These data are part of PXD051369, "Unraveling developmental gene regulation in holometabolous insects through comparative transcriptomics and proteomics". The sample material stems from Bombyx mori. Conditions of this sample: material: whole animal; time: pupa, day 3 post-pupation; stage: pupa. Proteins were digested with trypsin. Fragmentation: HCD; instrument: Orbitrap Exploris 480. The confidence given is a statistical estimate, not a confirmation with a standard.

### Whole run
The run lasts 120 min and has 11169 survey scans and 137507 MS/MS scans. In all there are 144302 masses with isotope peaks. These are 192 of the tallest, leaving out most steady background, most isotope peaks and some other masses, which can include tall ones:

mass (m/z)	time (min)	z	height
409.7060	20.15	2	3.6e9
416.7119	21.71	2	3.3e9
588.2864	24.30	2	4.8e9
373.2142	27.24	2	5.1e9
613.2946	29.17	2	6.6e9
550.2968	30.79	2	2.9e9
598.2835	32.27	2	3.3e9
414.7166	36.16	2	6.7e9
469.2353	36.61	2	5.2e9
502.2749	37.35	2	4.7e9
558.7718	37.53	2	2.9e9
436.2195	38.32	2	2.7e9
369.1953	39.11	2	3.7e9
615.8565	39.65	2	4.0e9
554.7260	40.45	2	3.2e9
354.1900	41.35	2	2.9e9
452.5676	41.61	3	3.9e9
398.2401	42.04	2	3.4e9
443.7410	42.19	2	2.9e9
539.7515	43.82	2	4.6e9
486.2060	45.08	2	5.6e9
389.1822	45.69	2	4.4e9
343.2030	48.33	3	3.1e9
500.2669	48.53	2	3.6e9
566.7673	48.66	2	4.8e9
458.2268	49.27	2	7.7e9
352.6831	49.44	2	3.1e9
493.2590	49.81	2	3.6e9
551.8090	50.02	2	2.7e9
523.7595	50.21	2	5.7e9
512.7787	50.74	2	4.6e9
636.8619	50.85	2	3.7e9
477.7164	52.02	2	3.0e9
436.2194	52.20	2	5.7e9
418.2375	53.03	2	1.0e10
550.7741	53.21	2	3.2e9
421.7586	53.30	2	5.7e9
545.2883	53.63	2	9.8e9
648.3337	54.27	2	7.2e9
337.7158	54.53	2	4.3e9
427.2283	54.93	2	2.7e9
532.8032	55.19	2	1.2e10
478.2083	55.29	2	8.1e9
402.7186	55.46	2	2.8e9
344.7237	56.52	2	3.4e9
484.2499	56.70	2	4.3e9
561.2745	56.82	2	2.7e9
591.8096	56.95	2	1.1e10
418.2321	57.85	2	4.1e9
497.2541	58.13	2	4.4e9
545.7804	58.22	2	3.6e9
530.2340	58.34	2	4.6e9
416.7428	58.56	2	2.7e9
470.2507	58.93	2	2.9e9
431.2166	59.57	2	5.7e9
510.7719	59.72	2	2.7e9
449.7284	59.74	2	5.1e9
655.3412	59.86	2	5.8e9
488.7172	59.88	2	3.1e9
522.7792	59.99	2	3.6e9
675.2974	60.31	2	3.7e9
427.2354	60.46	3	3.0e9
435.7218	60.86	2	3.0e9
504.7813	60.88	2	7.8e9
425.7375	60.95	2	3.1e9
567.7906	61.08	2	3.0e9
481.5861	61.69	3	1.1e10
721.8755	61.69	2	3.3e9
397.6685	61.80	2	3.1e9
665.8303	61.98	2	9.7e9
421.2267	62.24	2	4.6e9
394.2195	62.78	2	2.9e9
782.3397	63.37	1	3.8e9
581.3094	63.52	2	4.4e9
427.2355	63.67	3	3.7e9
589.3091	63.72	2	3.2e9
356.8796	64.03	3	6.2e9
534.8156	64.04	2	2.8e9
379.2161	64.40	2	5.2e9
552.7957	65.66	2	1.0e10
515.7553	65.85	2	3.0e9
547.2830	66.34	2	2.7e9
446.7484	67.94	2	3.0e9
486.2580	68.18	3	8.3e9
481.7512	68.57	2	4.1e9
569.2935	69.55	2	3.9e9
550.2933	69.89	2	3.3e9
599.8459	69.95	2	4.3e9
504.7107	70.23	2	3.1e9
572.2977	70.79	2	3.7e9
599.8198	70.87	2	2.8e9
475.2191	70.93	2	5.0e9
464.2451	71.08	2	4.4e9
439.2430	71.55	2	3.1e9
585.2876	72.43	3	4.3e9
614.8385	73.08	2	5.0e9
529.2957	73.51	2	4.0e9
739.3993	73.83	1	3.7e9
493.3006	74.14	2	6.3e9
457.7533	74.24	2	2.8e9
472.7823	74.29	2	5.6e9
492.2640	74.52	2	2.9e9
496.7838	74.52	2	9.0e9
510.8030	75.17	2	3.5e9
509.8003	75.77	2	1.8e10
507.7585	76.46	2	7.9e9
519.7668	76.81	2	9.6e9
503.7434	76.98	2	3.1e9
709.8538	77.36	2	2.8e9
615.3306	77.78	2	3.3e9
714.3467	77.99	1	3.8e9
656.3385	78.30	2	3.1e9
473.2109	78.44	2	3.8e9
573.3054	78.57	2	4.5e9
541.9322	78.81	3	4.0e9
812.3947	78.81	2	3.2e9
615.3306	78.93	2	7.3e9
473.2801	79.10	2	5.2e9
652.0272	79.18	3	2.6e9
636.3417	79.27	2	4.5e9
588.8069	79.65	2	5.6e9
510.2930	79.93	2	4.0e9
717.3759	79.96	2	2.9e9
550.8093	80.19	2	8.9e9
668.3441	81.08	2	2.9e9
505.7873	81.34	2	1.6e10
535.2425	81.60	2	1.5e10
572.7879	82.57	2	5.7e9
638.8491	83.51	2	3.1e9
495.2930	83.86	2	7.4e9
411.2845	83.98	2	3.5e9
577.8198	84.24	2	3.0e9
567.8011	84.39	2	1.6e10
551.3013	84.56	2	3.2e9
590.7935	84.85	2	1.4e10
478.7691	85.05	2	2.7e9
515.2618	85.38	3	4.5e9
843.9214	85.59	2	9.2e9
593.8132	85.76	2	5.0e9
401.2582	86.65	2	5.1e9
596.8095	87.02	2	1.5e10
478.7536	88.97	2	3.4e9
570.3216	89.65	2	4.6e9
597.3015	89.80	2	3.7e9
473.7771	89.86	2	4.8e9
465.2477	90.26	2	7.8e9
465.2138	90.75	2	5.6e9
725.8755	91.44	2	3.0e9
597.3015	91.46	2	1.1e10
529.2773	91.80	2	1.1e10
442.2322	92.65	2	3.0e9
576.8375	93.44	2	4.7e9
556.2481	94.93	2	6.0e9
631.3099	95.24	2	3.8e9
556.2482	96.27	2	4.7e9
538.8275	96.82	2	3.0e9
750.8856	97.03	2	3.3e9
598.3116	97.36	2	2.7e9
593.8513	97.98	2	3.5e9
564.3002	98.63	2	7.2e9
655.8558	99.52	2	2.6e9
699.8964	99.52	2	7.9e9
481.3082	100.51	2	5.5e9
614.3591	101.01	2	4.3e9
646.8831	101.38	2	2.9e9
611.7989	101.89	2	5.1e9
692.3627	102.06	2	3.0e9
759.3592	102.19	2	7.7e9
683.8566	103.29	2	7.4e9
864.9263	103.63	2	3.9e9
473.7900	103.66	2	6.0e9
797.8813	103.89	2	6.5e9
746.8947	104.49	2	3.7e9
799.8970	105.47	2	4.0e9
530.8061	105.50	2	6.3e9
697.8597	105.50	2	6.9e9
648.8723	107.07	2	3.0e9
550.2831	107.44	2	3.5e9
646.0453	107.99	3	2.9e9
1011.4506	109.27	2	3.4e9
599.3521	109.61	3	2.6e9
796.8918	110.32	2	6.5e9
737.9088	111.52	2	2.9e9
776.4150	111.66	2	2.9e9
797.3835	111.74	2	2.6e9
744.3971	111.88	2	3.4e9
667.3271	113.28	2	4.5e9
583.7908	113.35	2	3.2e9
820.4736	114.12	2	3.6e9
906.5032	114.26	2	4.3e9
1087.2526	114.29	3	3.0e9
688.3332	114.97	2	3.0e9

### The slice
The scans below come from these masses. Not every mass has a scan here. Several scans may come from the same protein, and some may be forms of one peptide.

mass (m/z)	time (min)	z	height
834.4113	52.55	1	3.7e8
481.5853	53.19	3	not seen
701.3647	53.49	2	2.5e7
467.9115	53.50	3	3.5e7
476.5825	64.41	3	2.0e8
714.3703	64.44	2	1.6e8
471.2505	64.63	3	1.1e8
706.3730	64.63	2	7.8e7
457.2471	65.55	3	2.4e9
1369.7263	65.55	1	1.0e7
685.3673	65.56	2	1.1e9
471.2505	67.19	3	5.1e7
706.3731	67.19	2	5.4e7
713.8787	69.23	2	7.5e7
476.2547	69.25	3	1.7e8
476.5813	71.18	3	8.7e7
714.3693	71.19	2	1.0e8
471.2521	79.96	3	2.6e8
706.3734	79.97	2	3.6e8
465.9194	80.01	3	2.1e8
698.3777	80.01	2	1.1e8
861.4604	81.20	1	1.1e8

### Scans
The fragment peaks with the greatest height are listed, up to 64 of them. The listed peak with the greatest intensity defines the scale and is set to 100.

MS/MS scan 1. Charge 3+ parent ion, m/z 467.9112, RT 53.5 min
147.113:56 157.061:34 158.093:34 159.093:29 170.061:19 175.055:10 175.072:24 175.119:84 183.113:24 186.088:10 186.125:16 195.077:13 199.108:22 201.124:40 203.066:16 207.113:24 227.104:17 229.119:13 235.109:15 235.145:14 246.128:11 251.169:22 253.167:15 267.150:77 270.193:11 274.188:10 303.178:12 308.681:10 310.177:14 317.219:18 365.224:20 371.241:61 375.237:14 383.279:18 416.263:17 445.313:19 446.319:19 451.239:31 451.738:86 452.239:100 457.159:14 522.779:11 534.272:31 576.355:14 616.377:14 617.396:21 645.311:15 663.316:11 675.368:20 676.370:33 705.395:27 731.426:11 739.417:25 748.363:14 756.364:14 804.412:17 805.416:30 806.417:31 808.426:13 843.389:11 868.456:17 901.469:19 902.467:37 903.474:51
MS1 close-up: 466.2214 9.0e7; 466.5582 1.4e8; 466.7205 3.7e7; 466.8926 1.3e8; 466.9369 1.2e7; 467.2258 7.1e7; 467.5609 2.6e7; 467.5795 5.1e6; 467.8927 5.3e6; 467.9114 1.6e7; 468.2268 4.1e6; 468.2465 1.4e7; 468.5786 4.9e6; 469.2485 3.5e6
Rank 1: IRLPSGDEM[Dioxidation]PVR
How sure: probable, 90%
Source protein: Sex-specific storage-protein 1 (SP1, P09179)
Assigned peaks: {"y1-NH3": 158.09, "y1": 175.12, "y3++": 186.13, "b2-NH3": 253.17, "b2": 270.19, "y2": 274.19, "y3": 371.24, "b3": 383.28, "y4": 534.27, "y5-H2O": 645.31, "y5": 663.32, "b7": 739.42, "b8": 868.46}

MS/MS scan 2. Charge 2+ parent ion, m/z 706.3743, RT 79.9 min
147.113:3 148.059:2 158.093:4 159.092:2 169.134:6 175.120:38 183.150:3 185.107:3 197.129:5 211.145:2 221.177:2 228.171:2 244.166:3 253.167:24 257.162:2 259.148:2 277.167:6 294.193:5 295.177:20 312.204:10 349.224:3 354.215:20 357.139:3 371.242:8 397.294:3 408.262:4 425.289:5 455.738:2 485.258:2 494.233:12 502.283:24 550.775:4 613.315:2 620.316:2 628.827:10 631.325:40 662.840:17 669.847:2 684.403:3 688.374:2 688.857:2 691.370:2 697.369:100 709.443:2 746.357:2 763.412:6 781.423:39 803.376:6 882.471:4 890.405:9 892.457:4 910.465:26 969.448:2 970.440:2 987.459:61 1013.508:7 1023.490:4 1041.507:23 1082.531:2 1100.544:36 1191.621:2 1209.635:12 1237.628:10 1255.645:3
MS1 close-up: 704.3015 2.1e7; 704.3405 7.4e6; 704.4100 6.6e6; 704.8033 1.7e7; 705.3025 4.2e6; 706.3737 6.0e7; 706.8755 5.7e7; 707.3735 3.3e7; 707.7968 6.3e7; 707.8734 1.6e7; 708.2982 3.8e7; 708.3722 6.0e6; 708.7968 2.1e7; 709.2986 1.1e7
Rank 1: [Acetyl]-IRLPSGDEMPVR
How sure: probable, 90%
Source protein: Sex-specific storage-protein 1 (SP1, P09179)
Assigned peaks: {"y1-NH3": 158.09, "PV-CO internal": 169.13, "y1": 175.12, "LP-CO internal": 183.15, "PV internal": 197.13, "LP internal": 211.15, "y2-NH3": 257.16, "b2-H2O": 294.19, "b2-NH3": 295.18, "b2": 312.20, "y3-NH3": 354.22, "y3": 371.24, "a3": 397.29, "b3-NH3": 408.26, "b3": 425.29, "b8++": 455.74, "y4-NH3": 485.26, "y9++": 494.23, "y4": 502.28, "y10++": 550.78, "y5-H2O": 613.32, "y11-NH3++": 620.32, "y11++": 628.83, "y5": 631.33, "precursor-H2O++": 697.37, "y6": 746.36, "b7-H2O": 763.41, "b7": 781.42, "y7": 803.38, "a8": 882.47, "y8": 890.41, "b8-H2O": 892.46, "b8": 910.47, "y9-H2O": 969.45, "y9-NH3": 970.44, "y9": 987.46, "a9": 1013.51, "b9-H2O": 1023.49, "b9": 1041.51, "y10-H2O": 1082.53, "y10": 1100.54, "a11": 1209.64, "b11": 1237.63}

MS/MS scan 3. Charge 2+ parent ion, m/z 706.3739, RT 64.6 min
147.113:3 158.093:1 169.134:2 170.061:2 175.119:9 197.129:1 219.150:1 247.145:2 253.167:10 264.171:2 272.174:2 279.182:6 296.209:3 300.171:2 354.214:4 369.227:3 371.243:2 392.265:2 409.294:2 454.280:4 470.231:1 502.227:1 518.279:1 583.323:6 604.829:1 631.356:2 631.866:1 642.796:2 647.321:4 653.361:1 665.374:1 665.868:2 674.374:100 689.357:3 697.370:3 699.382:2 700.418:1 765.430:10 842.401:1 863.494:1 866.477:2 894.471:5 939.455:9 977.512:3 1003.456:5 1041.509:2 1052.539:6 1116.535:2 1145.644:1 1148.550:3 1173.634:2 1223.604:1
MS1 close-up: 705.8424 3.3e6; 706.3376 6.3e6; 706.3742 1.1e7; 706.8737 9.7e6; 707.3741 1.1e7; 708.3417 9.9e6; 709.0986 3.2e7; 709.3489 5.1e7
The same precursor as scan 2, but 15 min earlier. A modification may sit on another residue here, which would move the fragments between the two sites. The peaks in common include that scan's b9, y1 and y3.
Rank 1: [Delta:H(2)C(2)]-IRLPSGDEM[Oxidation]PVR
How sure: probable, 85%
Could also be: something unlisted (unlikely, 15%)
Source protein: Sex-specific storage-protein 1 (SP1, P09179)
Assigned peaks: {"y1-NH3": 158.09, "y1": 175.12, "b2-NH3": 279.18, "b2": 296.21, "y3-NH3": 354.21, "y3": 371.24, "b3-NH3": 392.27, "b3": 409.29, "y4-CH4SO": 454.28, "y9-CH4SO++": 470.23, "y9++": 502.23, "y4": 518.28, "y5-CH4SO": 583.32, "y5": 647.32, "precursor-CH4SO++": 674.37, "precursor-H2O++": 697.37, "b7": 765.43, "y8-CH4SO": 842.40, "a8": 866.48, "b8": 894.47, "y9-CH4SO": 939.46, "b9-CH4SO": 977.51, "y9": 1003.46, "b9": 1041.51, "y10-CH4SO": 1052.54, "y10": 1116.54, "b11-CH4SO": 1173.63}

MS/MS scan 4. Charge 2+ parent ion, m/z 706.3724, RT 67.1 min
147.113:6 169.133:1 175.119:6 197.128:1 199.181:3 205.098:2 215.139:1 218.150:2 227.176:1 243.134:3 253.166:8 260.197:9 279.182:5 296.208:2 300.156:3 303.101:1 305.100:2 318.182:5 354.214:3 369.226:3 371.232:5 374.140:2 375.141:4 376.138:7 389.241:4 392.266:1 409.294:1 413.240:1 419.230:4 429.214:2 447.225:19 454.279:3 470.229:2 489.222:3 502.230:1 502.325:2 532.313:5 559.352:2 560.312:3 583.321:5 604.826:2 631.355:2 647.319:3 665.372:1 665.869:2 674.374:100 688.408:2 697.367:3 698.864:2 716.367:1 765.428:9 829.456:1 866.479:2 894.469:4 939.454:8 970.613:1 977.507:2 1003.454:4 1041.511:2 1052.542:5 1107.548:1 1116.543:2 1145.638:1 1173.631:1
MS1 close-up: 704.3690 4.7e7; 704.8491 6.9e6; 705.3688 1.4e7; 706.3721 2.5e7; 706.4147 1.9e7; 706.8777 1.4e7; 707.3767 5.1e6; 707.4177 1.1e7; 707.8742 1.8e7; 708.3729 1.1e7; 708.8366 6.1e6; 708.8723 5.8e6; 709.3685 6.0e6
Same precursor as scan 3, but 3 min later. Shared peaks include scan 3's b7, b8, b9, y1, y5, y9, y9++ and y10.
Rank 1: [Delta:H(2)C(2)]-IRLPSGDEM[Oxidation]PVR
How sure: probable, 85%
Could also be: something unlisted (unlikely, 15%)
Source protein: Sex-specific storage-protein 1 (SP1, P09179)
Assigned peaks: {"y1": 175.12, "b2-NH3": 279.18, "b2": 296.21, "y3-NH3": 354.21, "b3-NH3": 392.27, "b3": 409.29, "y4-CH4SO": 454.28, "y9-CH4SO++": 470.23, "y9++": 502.23, "y5-CH4SO": 583.32, "y5": 647.32, "precursor-CH4SO++": 674.37, "precursor-H2O++": 697.37, "b7": 765.43, "a8": 866.48, "b8": 894.47, "y9-CH4SO": 939.45, "b9-CH4SO": 977.51, "y9": 1003.45, "b9": 1041.51, "y10-CH4SO": 1052.54, "y10": 1116.54, "b11-CH4SO": 1173.63}

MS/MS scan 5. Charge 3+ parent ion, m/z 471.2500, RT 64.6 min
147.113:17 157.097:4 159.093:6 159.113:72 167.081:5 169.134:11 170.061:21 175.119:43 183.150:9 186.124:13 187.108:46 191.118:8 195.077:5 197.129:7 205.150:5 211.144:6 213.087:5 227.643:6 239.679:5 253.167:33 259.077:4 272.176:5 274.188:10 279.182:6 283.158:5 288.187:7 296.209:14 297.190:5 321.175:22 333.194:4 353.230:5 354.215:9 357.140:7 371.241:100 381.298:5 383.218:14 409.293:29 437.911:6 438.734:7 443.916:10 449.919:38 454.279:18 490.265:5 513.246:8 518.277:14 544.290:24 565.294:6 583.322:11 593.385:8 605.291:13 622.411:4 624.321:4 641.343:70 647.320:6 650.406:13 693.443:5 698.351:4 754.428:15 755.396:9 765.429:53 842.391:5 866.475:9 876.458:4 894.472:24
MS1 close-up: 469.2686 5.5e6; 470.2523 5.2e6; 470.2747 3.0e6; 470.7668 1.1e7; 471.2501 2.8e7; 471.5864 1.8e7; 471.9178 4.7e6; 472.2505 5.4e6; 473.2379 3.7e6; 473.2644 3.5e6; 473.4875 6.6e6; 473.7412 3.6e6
Same neutral mass as scan 4, in a different charge state, but 3 min earlier. Recurring here: that scan's b2, b3, b7, b8, y1 and y5.
Rank 1: [Delta:H(2)C(2)]-IRLPSGDEM[Oxidation]PVR
How sure: probable, 85%
Could also be: something unlisted (unlikely, 15%)
Source protein: Sex-specific storage-protein 1 (SP1, P09179)
Assigned peaks: {"y1": 175.12, "y3++": 186.12, "b3++": 205.15, "y2": 274.19, "b2-NH3": 279.18, "b5-H2O++": 288.19, "b2": 296.21, "b5++": 297.19, "y3-H2O": 353.23, "y3-NH3": 354.22, "PSGD internal": 357.14, "y3": 371.24, "a3": 381.30, "b7++": 383.22, "b3": 409.29, "b8-H2O++": 438.73, "precursor-CH4SO+++": 449.92, "y4-CH4SO": 454.28, "y4": 518.28, "y5-CH4SO": 583.32, "b5": 593.39, "y5": 647.32, "b6": 650.41, "y6-CH4SO": 698.35, "b7": 765.43, "a8": 866.48, "b8-H2O": 876.46, "b8": 894.47}

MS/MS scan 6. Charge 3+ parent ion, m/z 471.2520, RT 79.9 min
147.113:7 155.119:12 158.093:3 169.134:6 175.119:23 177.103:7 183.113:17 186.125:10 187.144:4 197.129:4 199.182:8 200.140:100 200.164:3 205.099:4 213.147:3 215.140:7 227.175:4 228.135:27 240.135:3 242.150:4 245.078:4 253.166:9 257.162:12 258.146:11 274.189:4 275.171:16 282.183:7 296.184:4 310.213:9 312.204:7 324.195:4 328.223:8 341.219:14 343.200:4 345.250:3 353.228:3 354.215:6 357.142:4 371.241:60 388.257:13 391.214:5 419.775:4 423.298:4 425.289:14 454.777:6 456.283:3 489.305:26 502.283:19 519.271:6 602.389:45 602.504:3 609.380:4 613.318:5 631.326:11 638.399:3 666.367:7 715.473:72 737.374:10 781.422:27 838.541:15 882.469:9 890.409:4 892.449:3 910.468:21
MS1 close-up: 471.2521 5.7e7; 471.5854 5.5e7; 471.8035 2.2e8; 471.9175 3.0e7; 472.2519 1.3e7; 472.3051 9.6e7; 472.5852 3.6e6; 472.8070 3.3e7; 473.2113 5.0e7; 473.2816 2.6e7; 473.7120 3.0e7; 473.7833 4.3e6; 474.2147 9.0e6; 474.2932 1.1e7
Same neutral mass as scan 2, in a different charge state and at about the same time. Shared peaks include scan 2's b3, b7, b8, y1, y3, y4, y5 and y8.
Rank 1: [Acetyl]-IRLPSGDEMPVR
How sure: likely, 80%
Could also be: something unlisted (unlikely, 20%)
Source protein: Sex-specific storage-protein 1 (SP1, P09179), if the peptide is right
Assigned peaks: {"y1-NH3": 158.09, "y1": 175.12, "y3++": 186.13, "b3++": 213.15, "y2-NH3": 257.16, "y2": 274.19, "b5-H2O++": 296.18, "b2": 312.20, "y3-H2O": 353.23, "y3-NH3": 354.22, "PSGD internal": 357.14, "y3": 371.24, "b7++": 391.21, "b3": 425.29, "y4": 502.28, "b5": 609.38, "y5-H2O": 613.32, "y5": 631.33, "b7": 781.42, "a8": 882.47, "y8": 890.41, "b8-H2O": 892.45, "b8": 910.47}

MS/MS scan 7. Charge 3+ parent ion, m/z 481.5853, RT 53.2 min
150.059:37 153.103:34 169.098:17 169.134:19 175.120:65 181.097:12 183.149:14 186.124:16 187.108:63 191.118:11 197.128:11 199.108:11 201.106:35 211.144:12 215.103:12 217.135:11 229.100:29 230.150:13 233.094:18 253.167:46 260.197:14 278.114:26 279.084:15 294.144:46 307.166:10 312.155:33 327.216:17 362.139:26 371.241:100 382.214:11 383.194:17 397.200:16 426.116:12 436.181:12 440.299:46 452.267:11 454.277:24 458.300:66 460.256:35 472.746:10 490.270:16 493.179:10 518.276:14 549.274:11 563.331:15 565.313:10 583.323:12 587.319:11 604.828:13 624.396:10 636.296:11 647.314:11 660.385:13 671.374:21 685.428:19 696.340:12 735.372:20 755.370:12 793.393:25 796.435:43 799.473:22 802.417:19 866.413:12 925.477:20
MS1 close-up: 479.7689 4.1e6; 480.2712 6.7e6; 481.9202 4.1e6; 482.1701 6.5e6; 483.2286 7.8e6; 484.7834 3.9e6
Relative to scan 3, the neutral mass is about 31.00 Da heavier. The peaks in common include that scan's y1, y3, y4 and y5. Moved by the same mass: scan 3's b2 to 327.22, b3 to 440.30, b7 to 796.44, b8 to 925.48.
Rank 1: [Carbamidomethyl]-IRLPSGDEM[Oxidation]PVR
How sure: possible, 55%
Could also be: something unlisted (possible, 45%)
Source protein: Sex-specific storage-protein 1 (SP1, P09179), if the peptide is right
Assigned peaks: {"y1": 175.12, "y3++": 186.12, "b2": 327.22, "y3": 371.24, "b3": 440.30, "y4-CH4SO": 454.28, "precursor-CH4SO+++": 460.26, "y4": 518.28, "y5-CH4SO": 583.32, "y5": 647.31, "y7-CH4SO": 755.37, "b7": 796.44, "b8": 925.48}

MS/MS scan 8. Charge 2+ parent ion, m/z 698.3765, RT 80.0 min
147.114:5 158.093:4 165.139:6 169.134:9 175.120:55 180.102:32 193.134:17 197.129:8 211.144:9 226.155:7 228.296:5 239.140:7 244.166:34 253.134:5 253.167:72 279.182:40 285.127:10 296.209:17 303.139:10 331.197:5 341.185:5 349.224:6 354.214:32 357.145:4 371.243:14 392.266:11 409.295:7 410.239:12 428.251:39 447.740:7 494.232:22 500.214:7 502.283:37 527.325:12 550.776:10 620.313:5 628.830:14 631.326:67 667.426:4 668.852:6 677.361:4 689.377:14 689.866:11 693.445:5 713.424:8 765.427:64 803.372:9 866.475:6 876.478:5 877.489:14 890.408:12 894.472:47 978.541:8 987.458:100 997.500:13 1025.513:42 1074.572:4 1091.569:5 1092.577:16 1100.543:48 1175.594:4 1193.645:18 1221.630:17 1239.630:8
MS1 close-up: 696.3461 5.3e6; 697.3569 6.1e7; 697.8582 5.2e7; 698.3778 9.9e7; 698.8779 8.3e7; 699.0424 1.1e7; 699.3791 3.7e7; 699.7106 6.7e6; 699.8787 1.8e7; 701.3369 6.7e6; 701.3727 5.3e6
Relative to scan 5, the neutral mass is about 15.99 Da lighter. The peaks in common include scan 5's b2, b3, b7, b8, y1 and y3. Shifted by that mass: that scan's y4 to 502.28, y5 to 631.33.
Rank 1: [Delta:H(2)C(2)]-IRLPSGDEMPVR
How sure: probable, 85%
Could also be: something unlisted (unlikely, 15%)
Source protein: Sex-specific storage-protein 1 (SP1, P09179)
Assigned peaks: {"y1-NH3": 158.09, "PV-CO internal": 169.13, "y1": 175.12, "PV internal": 197.13, "LP internal": 211.14, "b2-NH3": 279.18, "b2": 296.21, "y3-NH3": 354.21, "PSGD internal": 357.15, "y3": 371.24, "b3-NH3": 392.27, "b3": 409.30, "b8++": 447.74, "y9++": 494.23, "y4": 502.28, "y10++": 550.78, "y11-NH3++": 620.31, "y11++": 628.83, "y5": 631.33, "precursor-H2O++": 689.38, "precursor-NH3++": 689.87, "b7": 765.43, "y7": 803.37, "a8": 866.48, "y8": 890.41, "b8": 894.47, "y9": 987.46, "b9": 1025.51, "y10": 1100.54, "a11": 1193.65, "b11": 1221.63, "y11-NH3": 1239.63}

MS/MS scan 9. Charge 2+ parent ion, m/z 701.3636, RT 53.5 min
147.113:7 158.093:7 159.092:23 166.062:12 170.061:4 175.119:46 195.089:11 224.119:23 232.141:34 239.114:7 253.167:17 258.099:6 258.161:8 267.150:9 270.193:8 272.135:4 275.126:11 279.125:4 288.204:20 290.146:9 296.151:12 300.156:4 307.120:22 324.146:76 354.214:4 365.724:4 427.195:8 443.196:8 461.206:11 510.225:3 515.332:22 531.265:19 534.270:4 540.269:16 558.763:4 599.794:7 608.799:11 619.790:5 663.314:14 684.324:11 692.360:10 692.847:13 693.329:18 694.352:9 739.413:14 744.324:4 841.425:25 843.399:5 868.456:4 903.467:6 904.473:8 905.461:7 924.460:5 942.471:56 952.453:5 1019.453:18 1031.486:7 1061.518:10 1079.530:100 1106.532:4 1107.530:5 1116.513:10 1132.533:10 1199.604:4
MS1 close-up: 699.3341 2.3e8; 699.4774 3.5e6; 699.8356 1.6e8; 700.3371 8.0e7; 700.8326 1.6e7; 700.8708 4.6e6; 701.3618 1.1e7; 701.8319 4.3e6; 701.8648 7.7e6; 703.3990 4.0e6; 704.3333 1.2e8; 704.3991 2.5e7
Same neutral mass as scan 1, at another charge and at about the same time. Recurring here: that scan's b2, b7, b8, y1, y4 and y5.
Rank 1: IRLPSGDEM[Dioxidation]PVR
How sure: probable, 90%
Source protein: Sex-specific storage-protein 1 (SP1, P09179)
Assigned peaks: {"y1-NH3": 158.09, "y1": 175.12, "b2-NH3": 253.17, "b2": 270.19, "y3-NH3": 354.21, "y9++": 510.23, "y4": 534.27, "y5": 663.31, "precursor-H2O++": 692.36, "precursor-NH3++": 692.85, "b7": 739.41, "b8": 868.46, "y9": 1019.45, "b9": 1031.49, "y10": 1132.53}

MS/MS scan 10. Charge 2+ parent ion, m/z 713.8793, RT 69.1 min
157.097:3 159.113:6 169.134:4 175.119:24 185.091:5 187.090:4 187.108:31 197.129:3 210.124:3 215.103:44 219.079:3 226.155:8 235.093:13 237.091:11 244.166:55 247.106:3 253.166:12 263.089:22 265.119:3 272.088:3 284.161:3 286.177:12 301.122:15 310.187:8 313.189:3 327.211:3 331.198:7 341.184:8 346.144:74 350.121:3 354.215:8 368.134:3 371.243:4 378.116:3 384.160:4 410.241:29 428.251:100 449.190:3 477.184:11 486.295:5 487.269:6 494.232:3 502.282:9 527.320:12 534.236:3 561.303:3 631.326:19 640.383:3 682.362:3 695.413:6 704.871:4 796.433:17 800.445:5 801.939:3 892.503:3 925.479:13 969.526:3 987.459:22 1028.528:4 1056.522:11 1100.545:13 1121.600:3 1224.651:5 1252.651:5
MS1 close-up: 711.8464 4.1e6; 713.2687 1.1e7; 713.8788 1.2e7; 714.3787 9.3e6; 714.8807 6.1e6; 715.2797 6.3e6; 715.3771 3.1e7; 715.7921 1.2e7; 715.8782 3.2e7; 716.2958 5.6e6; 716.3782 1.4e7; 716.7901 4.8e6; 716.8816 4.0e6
Compared with scan 2, this peptide measures about 15.01 Da heavier. Shared peaks include scan 2's y1, y3, y4, y5, y9, y9++ and y10. Moved by the same mass: scan 2's b2 to 327.21, b7 to 796.43, b8 to 925.48, b9 to 1056.52, b11 to 1252.65.
Rank 1: [Carbamidomethyl]-IRLPSGDEMPVR
How sure: likely, 65%
Could also be: something unlisted (unlikely, 35%)
Source protein: Sex-specific storage-protein 1 (SP1, P09179), if the peptide is right
Assigned peaks: {"y1": 175.12, "b2-NH3": 310.19, "b2": 327.21, "y3-NH3": 354.22, "y3": 371.24, "y9++": 494.23, "y4": 502.28, "y5": 631.33, "precursor-H2O++": 704.87, "b7": 796.43, "b8": 925.48, "y9": 987.46, "a9": 1028.53, "b9": 1056.52, "y10": 1100.55, "a11": 1224.65, "b11": 1252.65}

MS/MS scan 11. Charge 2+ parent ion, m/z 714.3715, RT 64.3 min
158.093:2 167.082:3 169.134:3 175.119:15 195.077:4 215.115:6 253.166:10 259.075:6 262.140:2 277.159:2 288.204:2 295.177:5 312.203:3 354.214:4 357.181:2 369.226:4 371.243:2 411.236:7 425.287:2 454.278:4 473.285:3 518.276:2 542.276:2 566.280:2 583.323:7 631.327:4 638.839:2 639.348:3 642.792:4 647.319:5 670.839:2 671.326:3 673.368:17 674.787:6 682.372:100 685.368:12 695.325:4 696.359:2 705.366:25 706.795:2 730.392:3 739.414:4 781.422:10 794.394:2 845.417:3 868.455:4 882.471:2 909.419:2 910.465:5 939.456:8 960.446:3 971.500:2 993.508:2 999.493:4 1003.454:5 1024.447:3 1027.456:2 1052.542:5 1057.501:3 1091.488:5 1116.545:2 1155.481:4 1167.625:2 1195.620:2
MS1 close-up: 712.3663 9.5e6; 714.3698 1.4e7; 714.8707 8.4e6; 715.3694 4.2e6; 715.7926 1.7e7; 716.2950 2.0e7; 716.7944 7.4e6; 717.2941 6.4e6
Relative to scan 2, this peptide measures about 15.99 Da heavier. Shared peaks include scan 2's b2, b3, b7, b8, y1 and y3. Moved by the same mass: that scan's b9 to 1057.50, y4 to 518.28, y5 to 647.32, y9 to 1003.45, y10 to 1116.55.
Rank 1: [Acetyl]-IRLPSGDEM[Oxidation]PVR
How sure: probable, 85%
Could also be: something unlisted (unlikely, 15%)
Source protein: Sex-specific storage-protein 1 (SP1, P09179)
Assigned peaks: {"y1-NH3": 158.09, "y1": 175.12, "b2-NH3": 295.18, "b2": 312.20, "y3-NH3": 354.21, "y3": 371.24, "b3": 425.29, "y4-CH4SO": 454.28, "y4": 518.28, "y5-CH4SO": 583.32, "y5": 647.32, "precursor-CH4SO++": 682.37, "precursor-H2O++": 705.37, "b7": 781.42, "a8": 882.47, "b8": 910.47, "y9-CH4SO": 939.46, "b9-CH4SO": 993.51, "y9": 1003.45, "y10-CH4SO": 1052.54, "b9": 1057.50, "y10": 1116.55}

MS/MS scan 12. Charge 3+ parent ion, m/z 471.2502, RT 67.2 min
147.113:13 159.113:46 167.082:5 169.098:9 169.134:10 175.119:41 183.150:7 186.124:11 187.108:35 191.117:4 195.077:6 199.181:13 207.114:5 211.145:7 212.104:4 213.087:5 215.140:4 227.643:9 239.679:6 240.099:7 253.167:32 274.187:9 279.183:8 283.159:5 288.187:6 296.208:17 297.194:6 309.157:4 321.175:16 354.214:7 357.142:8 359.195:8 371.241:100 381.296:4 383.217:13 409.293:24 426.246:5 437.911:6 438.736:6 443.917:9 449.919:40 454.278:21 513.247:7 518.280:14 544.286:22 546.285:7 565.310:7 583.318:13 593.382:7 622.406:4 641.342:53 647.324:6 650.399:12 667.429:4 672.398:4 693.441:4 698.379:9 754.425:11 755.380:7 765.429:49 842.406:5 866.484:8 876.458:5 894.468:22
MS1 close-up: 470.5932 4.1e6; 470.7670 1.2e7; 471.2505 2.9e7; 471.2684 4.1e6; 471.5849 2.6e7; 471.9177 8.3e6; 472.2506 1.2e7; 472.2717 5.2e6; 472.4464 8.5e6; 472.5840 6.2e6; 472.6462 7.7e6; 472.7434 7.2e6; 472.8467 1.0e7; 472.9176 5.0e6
The same precursor as scan 5, but 3 min later. The peaks in common include scan 5's b7++, b8, y1, y2, y3, y3++, y4 and y5.
Rank 1: [Delta:H(2)C(2)]-IRLPSGDEM[Oxidation]PVR
How sure: probable, 85%
Could also be: something unlisted (unlikely, 15%)
Source protein: Sex-specific storage-protein 1 (SP1, P09179)
Assigned peaks: {"y1": 175.12, "LP-CO internal": 183.15, "y3++": 186.12, "LP internal": 211.15, "y2": 274.19, "b2-NH3": 279.18, "b5-H2O++": 288.19, "b2": 296.21, "b5++": 297.19, "y3-NH3": 354.21, "PSGD internal": 357.14, "y3": 371.24, "a3": 381.30, "b7++": 383.22, "b3": 409.29, "b8-H2O++": 438.74, "precursor-CH4SO+++": 449.92, "y4-CH4SO": 454.28, "y4": 518.28, "y5-CH4SO": 583.32, "b5": 593.38, "a6": 622.41, "y5": 647.32, "b6": 650.40, "b7": 765.43, "y8-CH4SO": 842.41, "b8-H2O": 876.46, "b8": 894.47}

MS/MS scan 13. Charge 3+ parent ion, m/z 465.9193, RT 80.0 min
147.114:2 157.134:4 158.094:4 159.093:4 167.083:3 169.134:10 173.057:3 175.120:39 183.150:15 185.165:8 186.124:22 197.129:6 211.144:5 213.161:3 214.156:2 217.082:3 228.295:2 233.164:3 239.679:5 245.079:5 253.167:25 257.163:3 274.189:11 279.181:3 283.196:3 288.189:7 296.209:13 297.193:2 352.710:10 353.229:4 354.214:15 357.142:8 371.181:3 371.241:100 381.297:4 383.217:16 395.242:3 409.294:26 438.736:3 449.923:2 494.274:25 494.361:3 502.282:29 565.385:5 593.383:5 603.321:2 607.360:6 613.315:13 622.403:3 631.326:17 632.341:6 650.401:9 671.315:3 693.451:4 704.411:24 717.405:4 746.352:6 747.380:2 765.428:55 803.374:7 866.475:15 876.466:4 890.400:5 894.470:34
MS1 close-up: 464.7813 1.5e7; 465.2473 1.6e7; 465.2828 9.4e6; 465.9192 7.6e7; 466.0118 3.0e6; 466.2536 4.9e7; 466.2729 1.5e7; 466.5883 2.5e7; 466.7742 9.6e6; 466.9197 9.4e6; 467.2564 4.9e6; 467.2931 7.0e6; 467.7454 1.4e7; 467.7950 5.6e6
Same neutral mass as scan 8, in a different charge state and at about the same time. The peaks in common include scan 8's b7, b8, y1, y3, y4, y5, y7 and y8.
Rank 1: [Delta:H(2)C(2)]-IRLPSGDEMPVR
How sure: probable, 90%
Source protein: Sex-specific storage-protein 1 (SP1, P09179)
Assigned peaks: {"y1-NH3": 158.09, "PV-CO internal": 169.13, "GD internal": 173.06, "y1": 175.12, "LP-CO internal": 183.15, "y3++": 186.12, "PV internal": 197.13, "LP internal": 211.14, "DE-CO internal": 217.08, "DE internal": 245.08, "y2-NH3": 257.16, "y2": 274.19, "b2-NH3": 279.18, "b5-H2O++": 288.19, "b2": 296.21, "b5++": 297.19, "y3-H2O": 353.23, "y3-NH3": 354.21, "PSGD internal": 357.14, "y3": 371.24, "a3": 381.30, "b7++": 383.22, "b3": 409.29, "b8-H2O++": 438.74, "y4": 502.28, "a5": 565.39, "b5": 593.38, "y5-H2O": 613.32, "a6": 622.40, "y5": 631.33, "b6": 650.40, "y6": 746.35, "b7": 765.43, "y7": 803.37, "a8": 866.48, "b8-H2O": 876.47, "y8": 890.40, "b8": 894.47}

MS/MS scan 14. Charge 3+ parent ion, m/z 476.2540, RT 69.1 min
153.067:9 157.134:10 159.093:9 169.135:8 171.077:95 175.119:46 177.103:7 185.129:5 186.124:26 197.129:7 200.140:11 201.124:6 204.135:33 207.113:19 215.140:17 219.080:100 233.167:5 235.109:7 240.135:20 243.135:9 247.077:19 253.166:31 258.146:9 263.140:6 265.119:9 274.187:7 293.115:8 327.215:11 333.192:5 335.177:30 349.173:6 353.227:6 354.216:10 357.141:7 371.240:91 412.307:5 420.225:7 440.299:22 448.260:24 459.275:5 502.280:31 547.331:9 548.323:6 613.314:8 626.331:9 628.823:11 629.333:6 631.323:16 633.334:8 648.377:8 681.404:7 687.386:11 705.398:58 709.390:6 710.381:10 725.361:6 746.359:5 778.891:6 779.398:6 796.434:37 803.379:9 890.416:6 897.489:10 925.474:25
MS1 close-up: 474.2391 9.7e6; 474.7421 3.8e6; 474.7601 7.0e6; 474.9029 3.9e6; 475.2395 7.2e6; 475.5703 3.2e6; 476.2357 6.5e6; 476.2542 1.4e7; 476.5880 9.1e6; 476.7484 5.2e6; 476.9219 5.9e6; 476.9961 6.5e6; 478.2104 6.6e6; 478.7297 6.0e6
Relative to scan 2, this peptide measures about 15.01 Da heavier. Recurring here: that scan's y1, y3, y4, y5, y6, y7, y8 and y11++. Moved by the same mass: scan 2's b2 to 327.22, b3 to 440.30, b7 to 796.43, b8 to 925.47.
Rank 1: [Carbamidomethyl]-IRLPSGDEMPVR
How sure: probable, 85%
Could also be: something unlisted (unlikely, 15%)
Source protein: Sex-specific storage-protein 1 (SP1, P09179)
Assigned peaks: {"y1": 175.12, "y3++": 186.12, "y4-NH3++": 243.14, "y2": 274.19, "b2": 327.22, "y3-NH3": 354.22, "PSGD internal": 357.14, "y3": 371.24, "a3": 412.31, "b3": 440.30, "y4": 502.28, "y5-H2O": 613.31, "y11++": 628.82, "y5": 631.32, "b6": 681.40, "y6": 746.36, "b7-NH3": 779.40, "b7": 796.43, "y7": 803.38, "y8": 890.42, "b8": 925.47}

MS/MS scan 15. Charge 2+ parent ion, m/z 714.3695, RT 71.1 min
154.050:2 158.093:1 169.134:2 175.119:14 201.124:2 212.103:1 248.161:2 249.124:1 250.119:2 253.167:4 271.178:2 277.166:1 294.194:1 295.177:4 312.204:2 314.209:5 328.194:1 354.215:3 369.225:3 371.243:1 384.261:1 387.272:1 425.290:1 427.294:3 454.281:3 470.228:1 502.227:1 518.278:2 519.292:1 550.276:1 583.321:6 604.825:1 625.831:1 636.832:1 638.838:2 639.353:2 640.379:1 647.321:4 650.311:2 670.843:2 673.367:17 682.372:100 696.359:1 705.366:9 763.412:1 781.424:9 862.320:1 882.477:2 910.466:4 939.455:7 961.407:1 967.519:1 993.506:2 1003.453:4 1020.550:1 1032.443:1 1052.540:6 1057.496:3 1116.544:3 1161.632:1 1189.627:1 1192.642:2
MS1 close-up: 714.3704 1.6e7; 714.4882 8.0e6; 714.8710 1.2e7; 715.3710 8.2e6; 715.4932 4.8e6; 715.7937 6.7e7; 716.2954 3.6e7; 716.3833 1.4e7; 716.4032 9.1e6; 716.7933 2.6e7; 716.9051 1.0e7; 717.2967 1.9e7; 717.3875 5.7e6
The same precursor as scan 11, but 7 min later. Shared peaks include that scan's b8, b9, y1, y3, y4, y5, y9 and y10.
Rank 1: [Acetyl]-IRLPSGDEM[Oxidation]PVR
How sure: probable, 85%
Could also be: something unlisted (unlikely, 15%)
Source protein: Sex-specific storage-protein 1 (SP1, P09179)
Assigned peaks: {"y1-NH3": 158.09, "y1": 175.12, "b2-H2O": 294.19, "b2-NH3": 295.18, "b2": 312.20, "y3-NH3": 354.22, "y3": 371.24, "b3": 425.29, "y4-CH4SO": 454.28, "y9++": 502.23, "y4": 518.28, "y5-CH4SO": 583.32, "y11-CH4SO++": 604.83, "y11++": 636.83, "y5": 647.32, "precursor-CH4SO++": 682.37, "precursor-H2O++": 705.37, "b7-H2O": 763.41, "b7": 781.42, "a8": 882.48, "b8": 910.47, "y9-CH4SO": 939.46, "b9-CH4SO": 993.51, "y9": 1003.45, "y10-CH4SO": 1052.54, "b9": 1057.50, "y10": 1116.54, "b11-CH4SO": 1189.63}

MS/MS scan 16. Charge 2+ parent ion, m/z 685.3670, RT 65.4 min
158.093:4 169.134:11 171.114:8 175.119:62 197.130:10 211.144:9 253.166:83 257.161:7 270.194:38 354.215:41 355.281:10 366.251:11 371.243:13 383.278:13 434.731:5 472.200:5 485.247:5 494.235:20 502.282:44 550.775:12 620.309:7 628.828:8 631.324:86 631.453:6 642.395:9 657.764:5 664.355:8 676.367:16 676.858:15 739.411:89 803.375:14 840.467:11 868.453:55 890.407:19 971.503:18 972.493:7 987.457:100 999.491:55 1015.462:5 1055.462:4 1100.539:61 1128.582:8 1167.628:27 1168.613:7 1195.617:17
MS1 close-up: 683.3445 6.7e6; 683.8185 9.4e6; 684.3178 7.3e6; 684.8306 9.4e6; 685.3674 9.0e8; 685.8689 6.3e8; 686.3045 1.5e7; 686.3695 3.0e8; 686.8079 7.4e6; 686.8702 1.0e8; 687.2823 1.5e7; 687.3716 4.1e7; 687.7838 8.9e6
Relative to scan 14, the neutral mass is about 57.02 Da lighter. The peaks in common include that scan's y1, y3, y4, y5, y7, y8 and y11++. Moved by the same mass: scan 14's b2 to 270.19, b3 to 383.28, b7 to 739.41, b8 to 868.45.
Rank 1: IRLPSGDEMPVR
How sure: confident, 99%
Source protein: Sex-specific storage-protein 1 (SP1, P09179)
Assigned peaks: {"y1-NH3": 158.09, "PV-CO internal": 169.13, "y1": 175.12, "PV internal": 197.13, "LP internal": 211.14, "b2-NH3": 253.17, "y2-NH3": 257.16, "b2": 270.19, "y3-NH3": 354.22, "a3": 355.28, "b3-NH3": 366.25, "y3": 371.24, "b3": 383.28, "b8++": 434.73, "y9++": 494.24, "y4": 502.28, "y10++": 550.78, "y11-NH3++": 620.31, "y11++": 628.83, "y5": 631.32, "precursor-H2O++": 676.37, "precursor-NH3++": 676.86, "b7": 739.41, "y7": 803.38, "b8": 868.45, "y8": 890.41, "a9": 971.50, "y9": 987.46, "b9": 999.49, "y10": 1100.54, "a11": 1167.63, "b11": 1195.62}

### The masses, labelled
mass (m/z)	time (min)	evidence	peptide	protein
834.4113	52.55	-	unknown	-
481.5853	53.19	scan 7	[Carbamidomethyl]-IRLPSGDEM[Oxidation]PVR (uncertain)	SP1, if the peptide is right
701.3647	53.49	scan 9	IRLPSGDEM[Dioxidation]PVR	SP1
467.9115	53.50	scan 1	IRLPSGDEM[Dioxidation]PVR	SP1
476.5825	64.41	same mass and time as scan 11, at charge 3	[Acetyl]-IRLPSGDEM[Oxidation]PVR	SP1
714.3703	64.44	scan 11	[Acetyl]-IRLPSGDEM[Oxidation]PVR	SP1
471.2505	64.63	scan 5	[Delta:H(2)C(2)]-IRLPSGDEM[Oxidation]PVR	SP1
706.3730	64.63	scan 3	[Delta:H(2)C(2)]-IRLPSGDEM[Oxidation]PVR	SP1
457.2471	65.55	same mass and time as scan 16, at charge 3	IRLPSGDEMPVR	SP1
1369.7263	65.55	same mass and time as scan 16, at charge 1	IRLPSGDEMPVR	SP1
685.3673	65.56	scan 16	IRLPSGDEMPVR	SP1
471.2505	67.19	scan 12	[Delta:H(2)C(2)]-IRLPSGDEM[Oxidation]PVR	SP1
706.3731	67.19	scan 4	[Delta:H(2)C(2)]-IRLPSGDEM[Oxidation]PVR	SP1
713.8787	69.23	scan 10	[Carbamidomethyl]-IRLPSGDEMPVR (uncertain)	SP1, if the peptide is right
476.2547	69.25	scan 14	[Carbamidomethyl]-IRLPSGDEMPVR	SP1
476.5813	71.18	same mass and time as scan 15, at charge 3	[Acetyl]-IRLPSGDEM[Oxidation]PVR	SP1
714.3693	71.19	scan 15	[Acetyl]-IRLPSGDEM[Oxidation]PVR	SP1
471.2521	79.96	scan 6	[Acetyl]-IRLPSGDEMPVR (uncertain)	SP1, if the peptide is right
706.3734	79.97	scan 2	[Acetyl]-IRLPSGDEMPVR	SP1
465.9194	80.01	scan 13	[Delta:H(2)C(2)]-IRLPSGDEMPVR	SP1
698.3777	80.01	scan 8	[Delta:H(2)C(2)]-IRLPSGDEMPVR	SP1
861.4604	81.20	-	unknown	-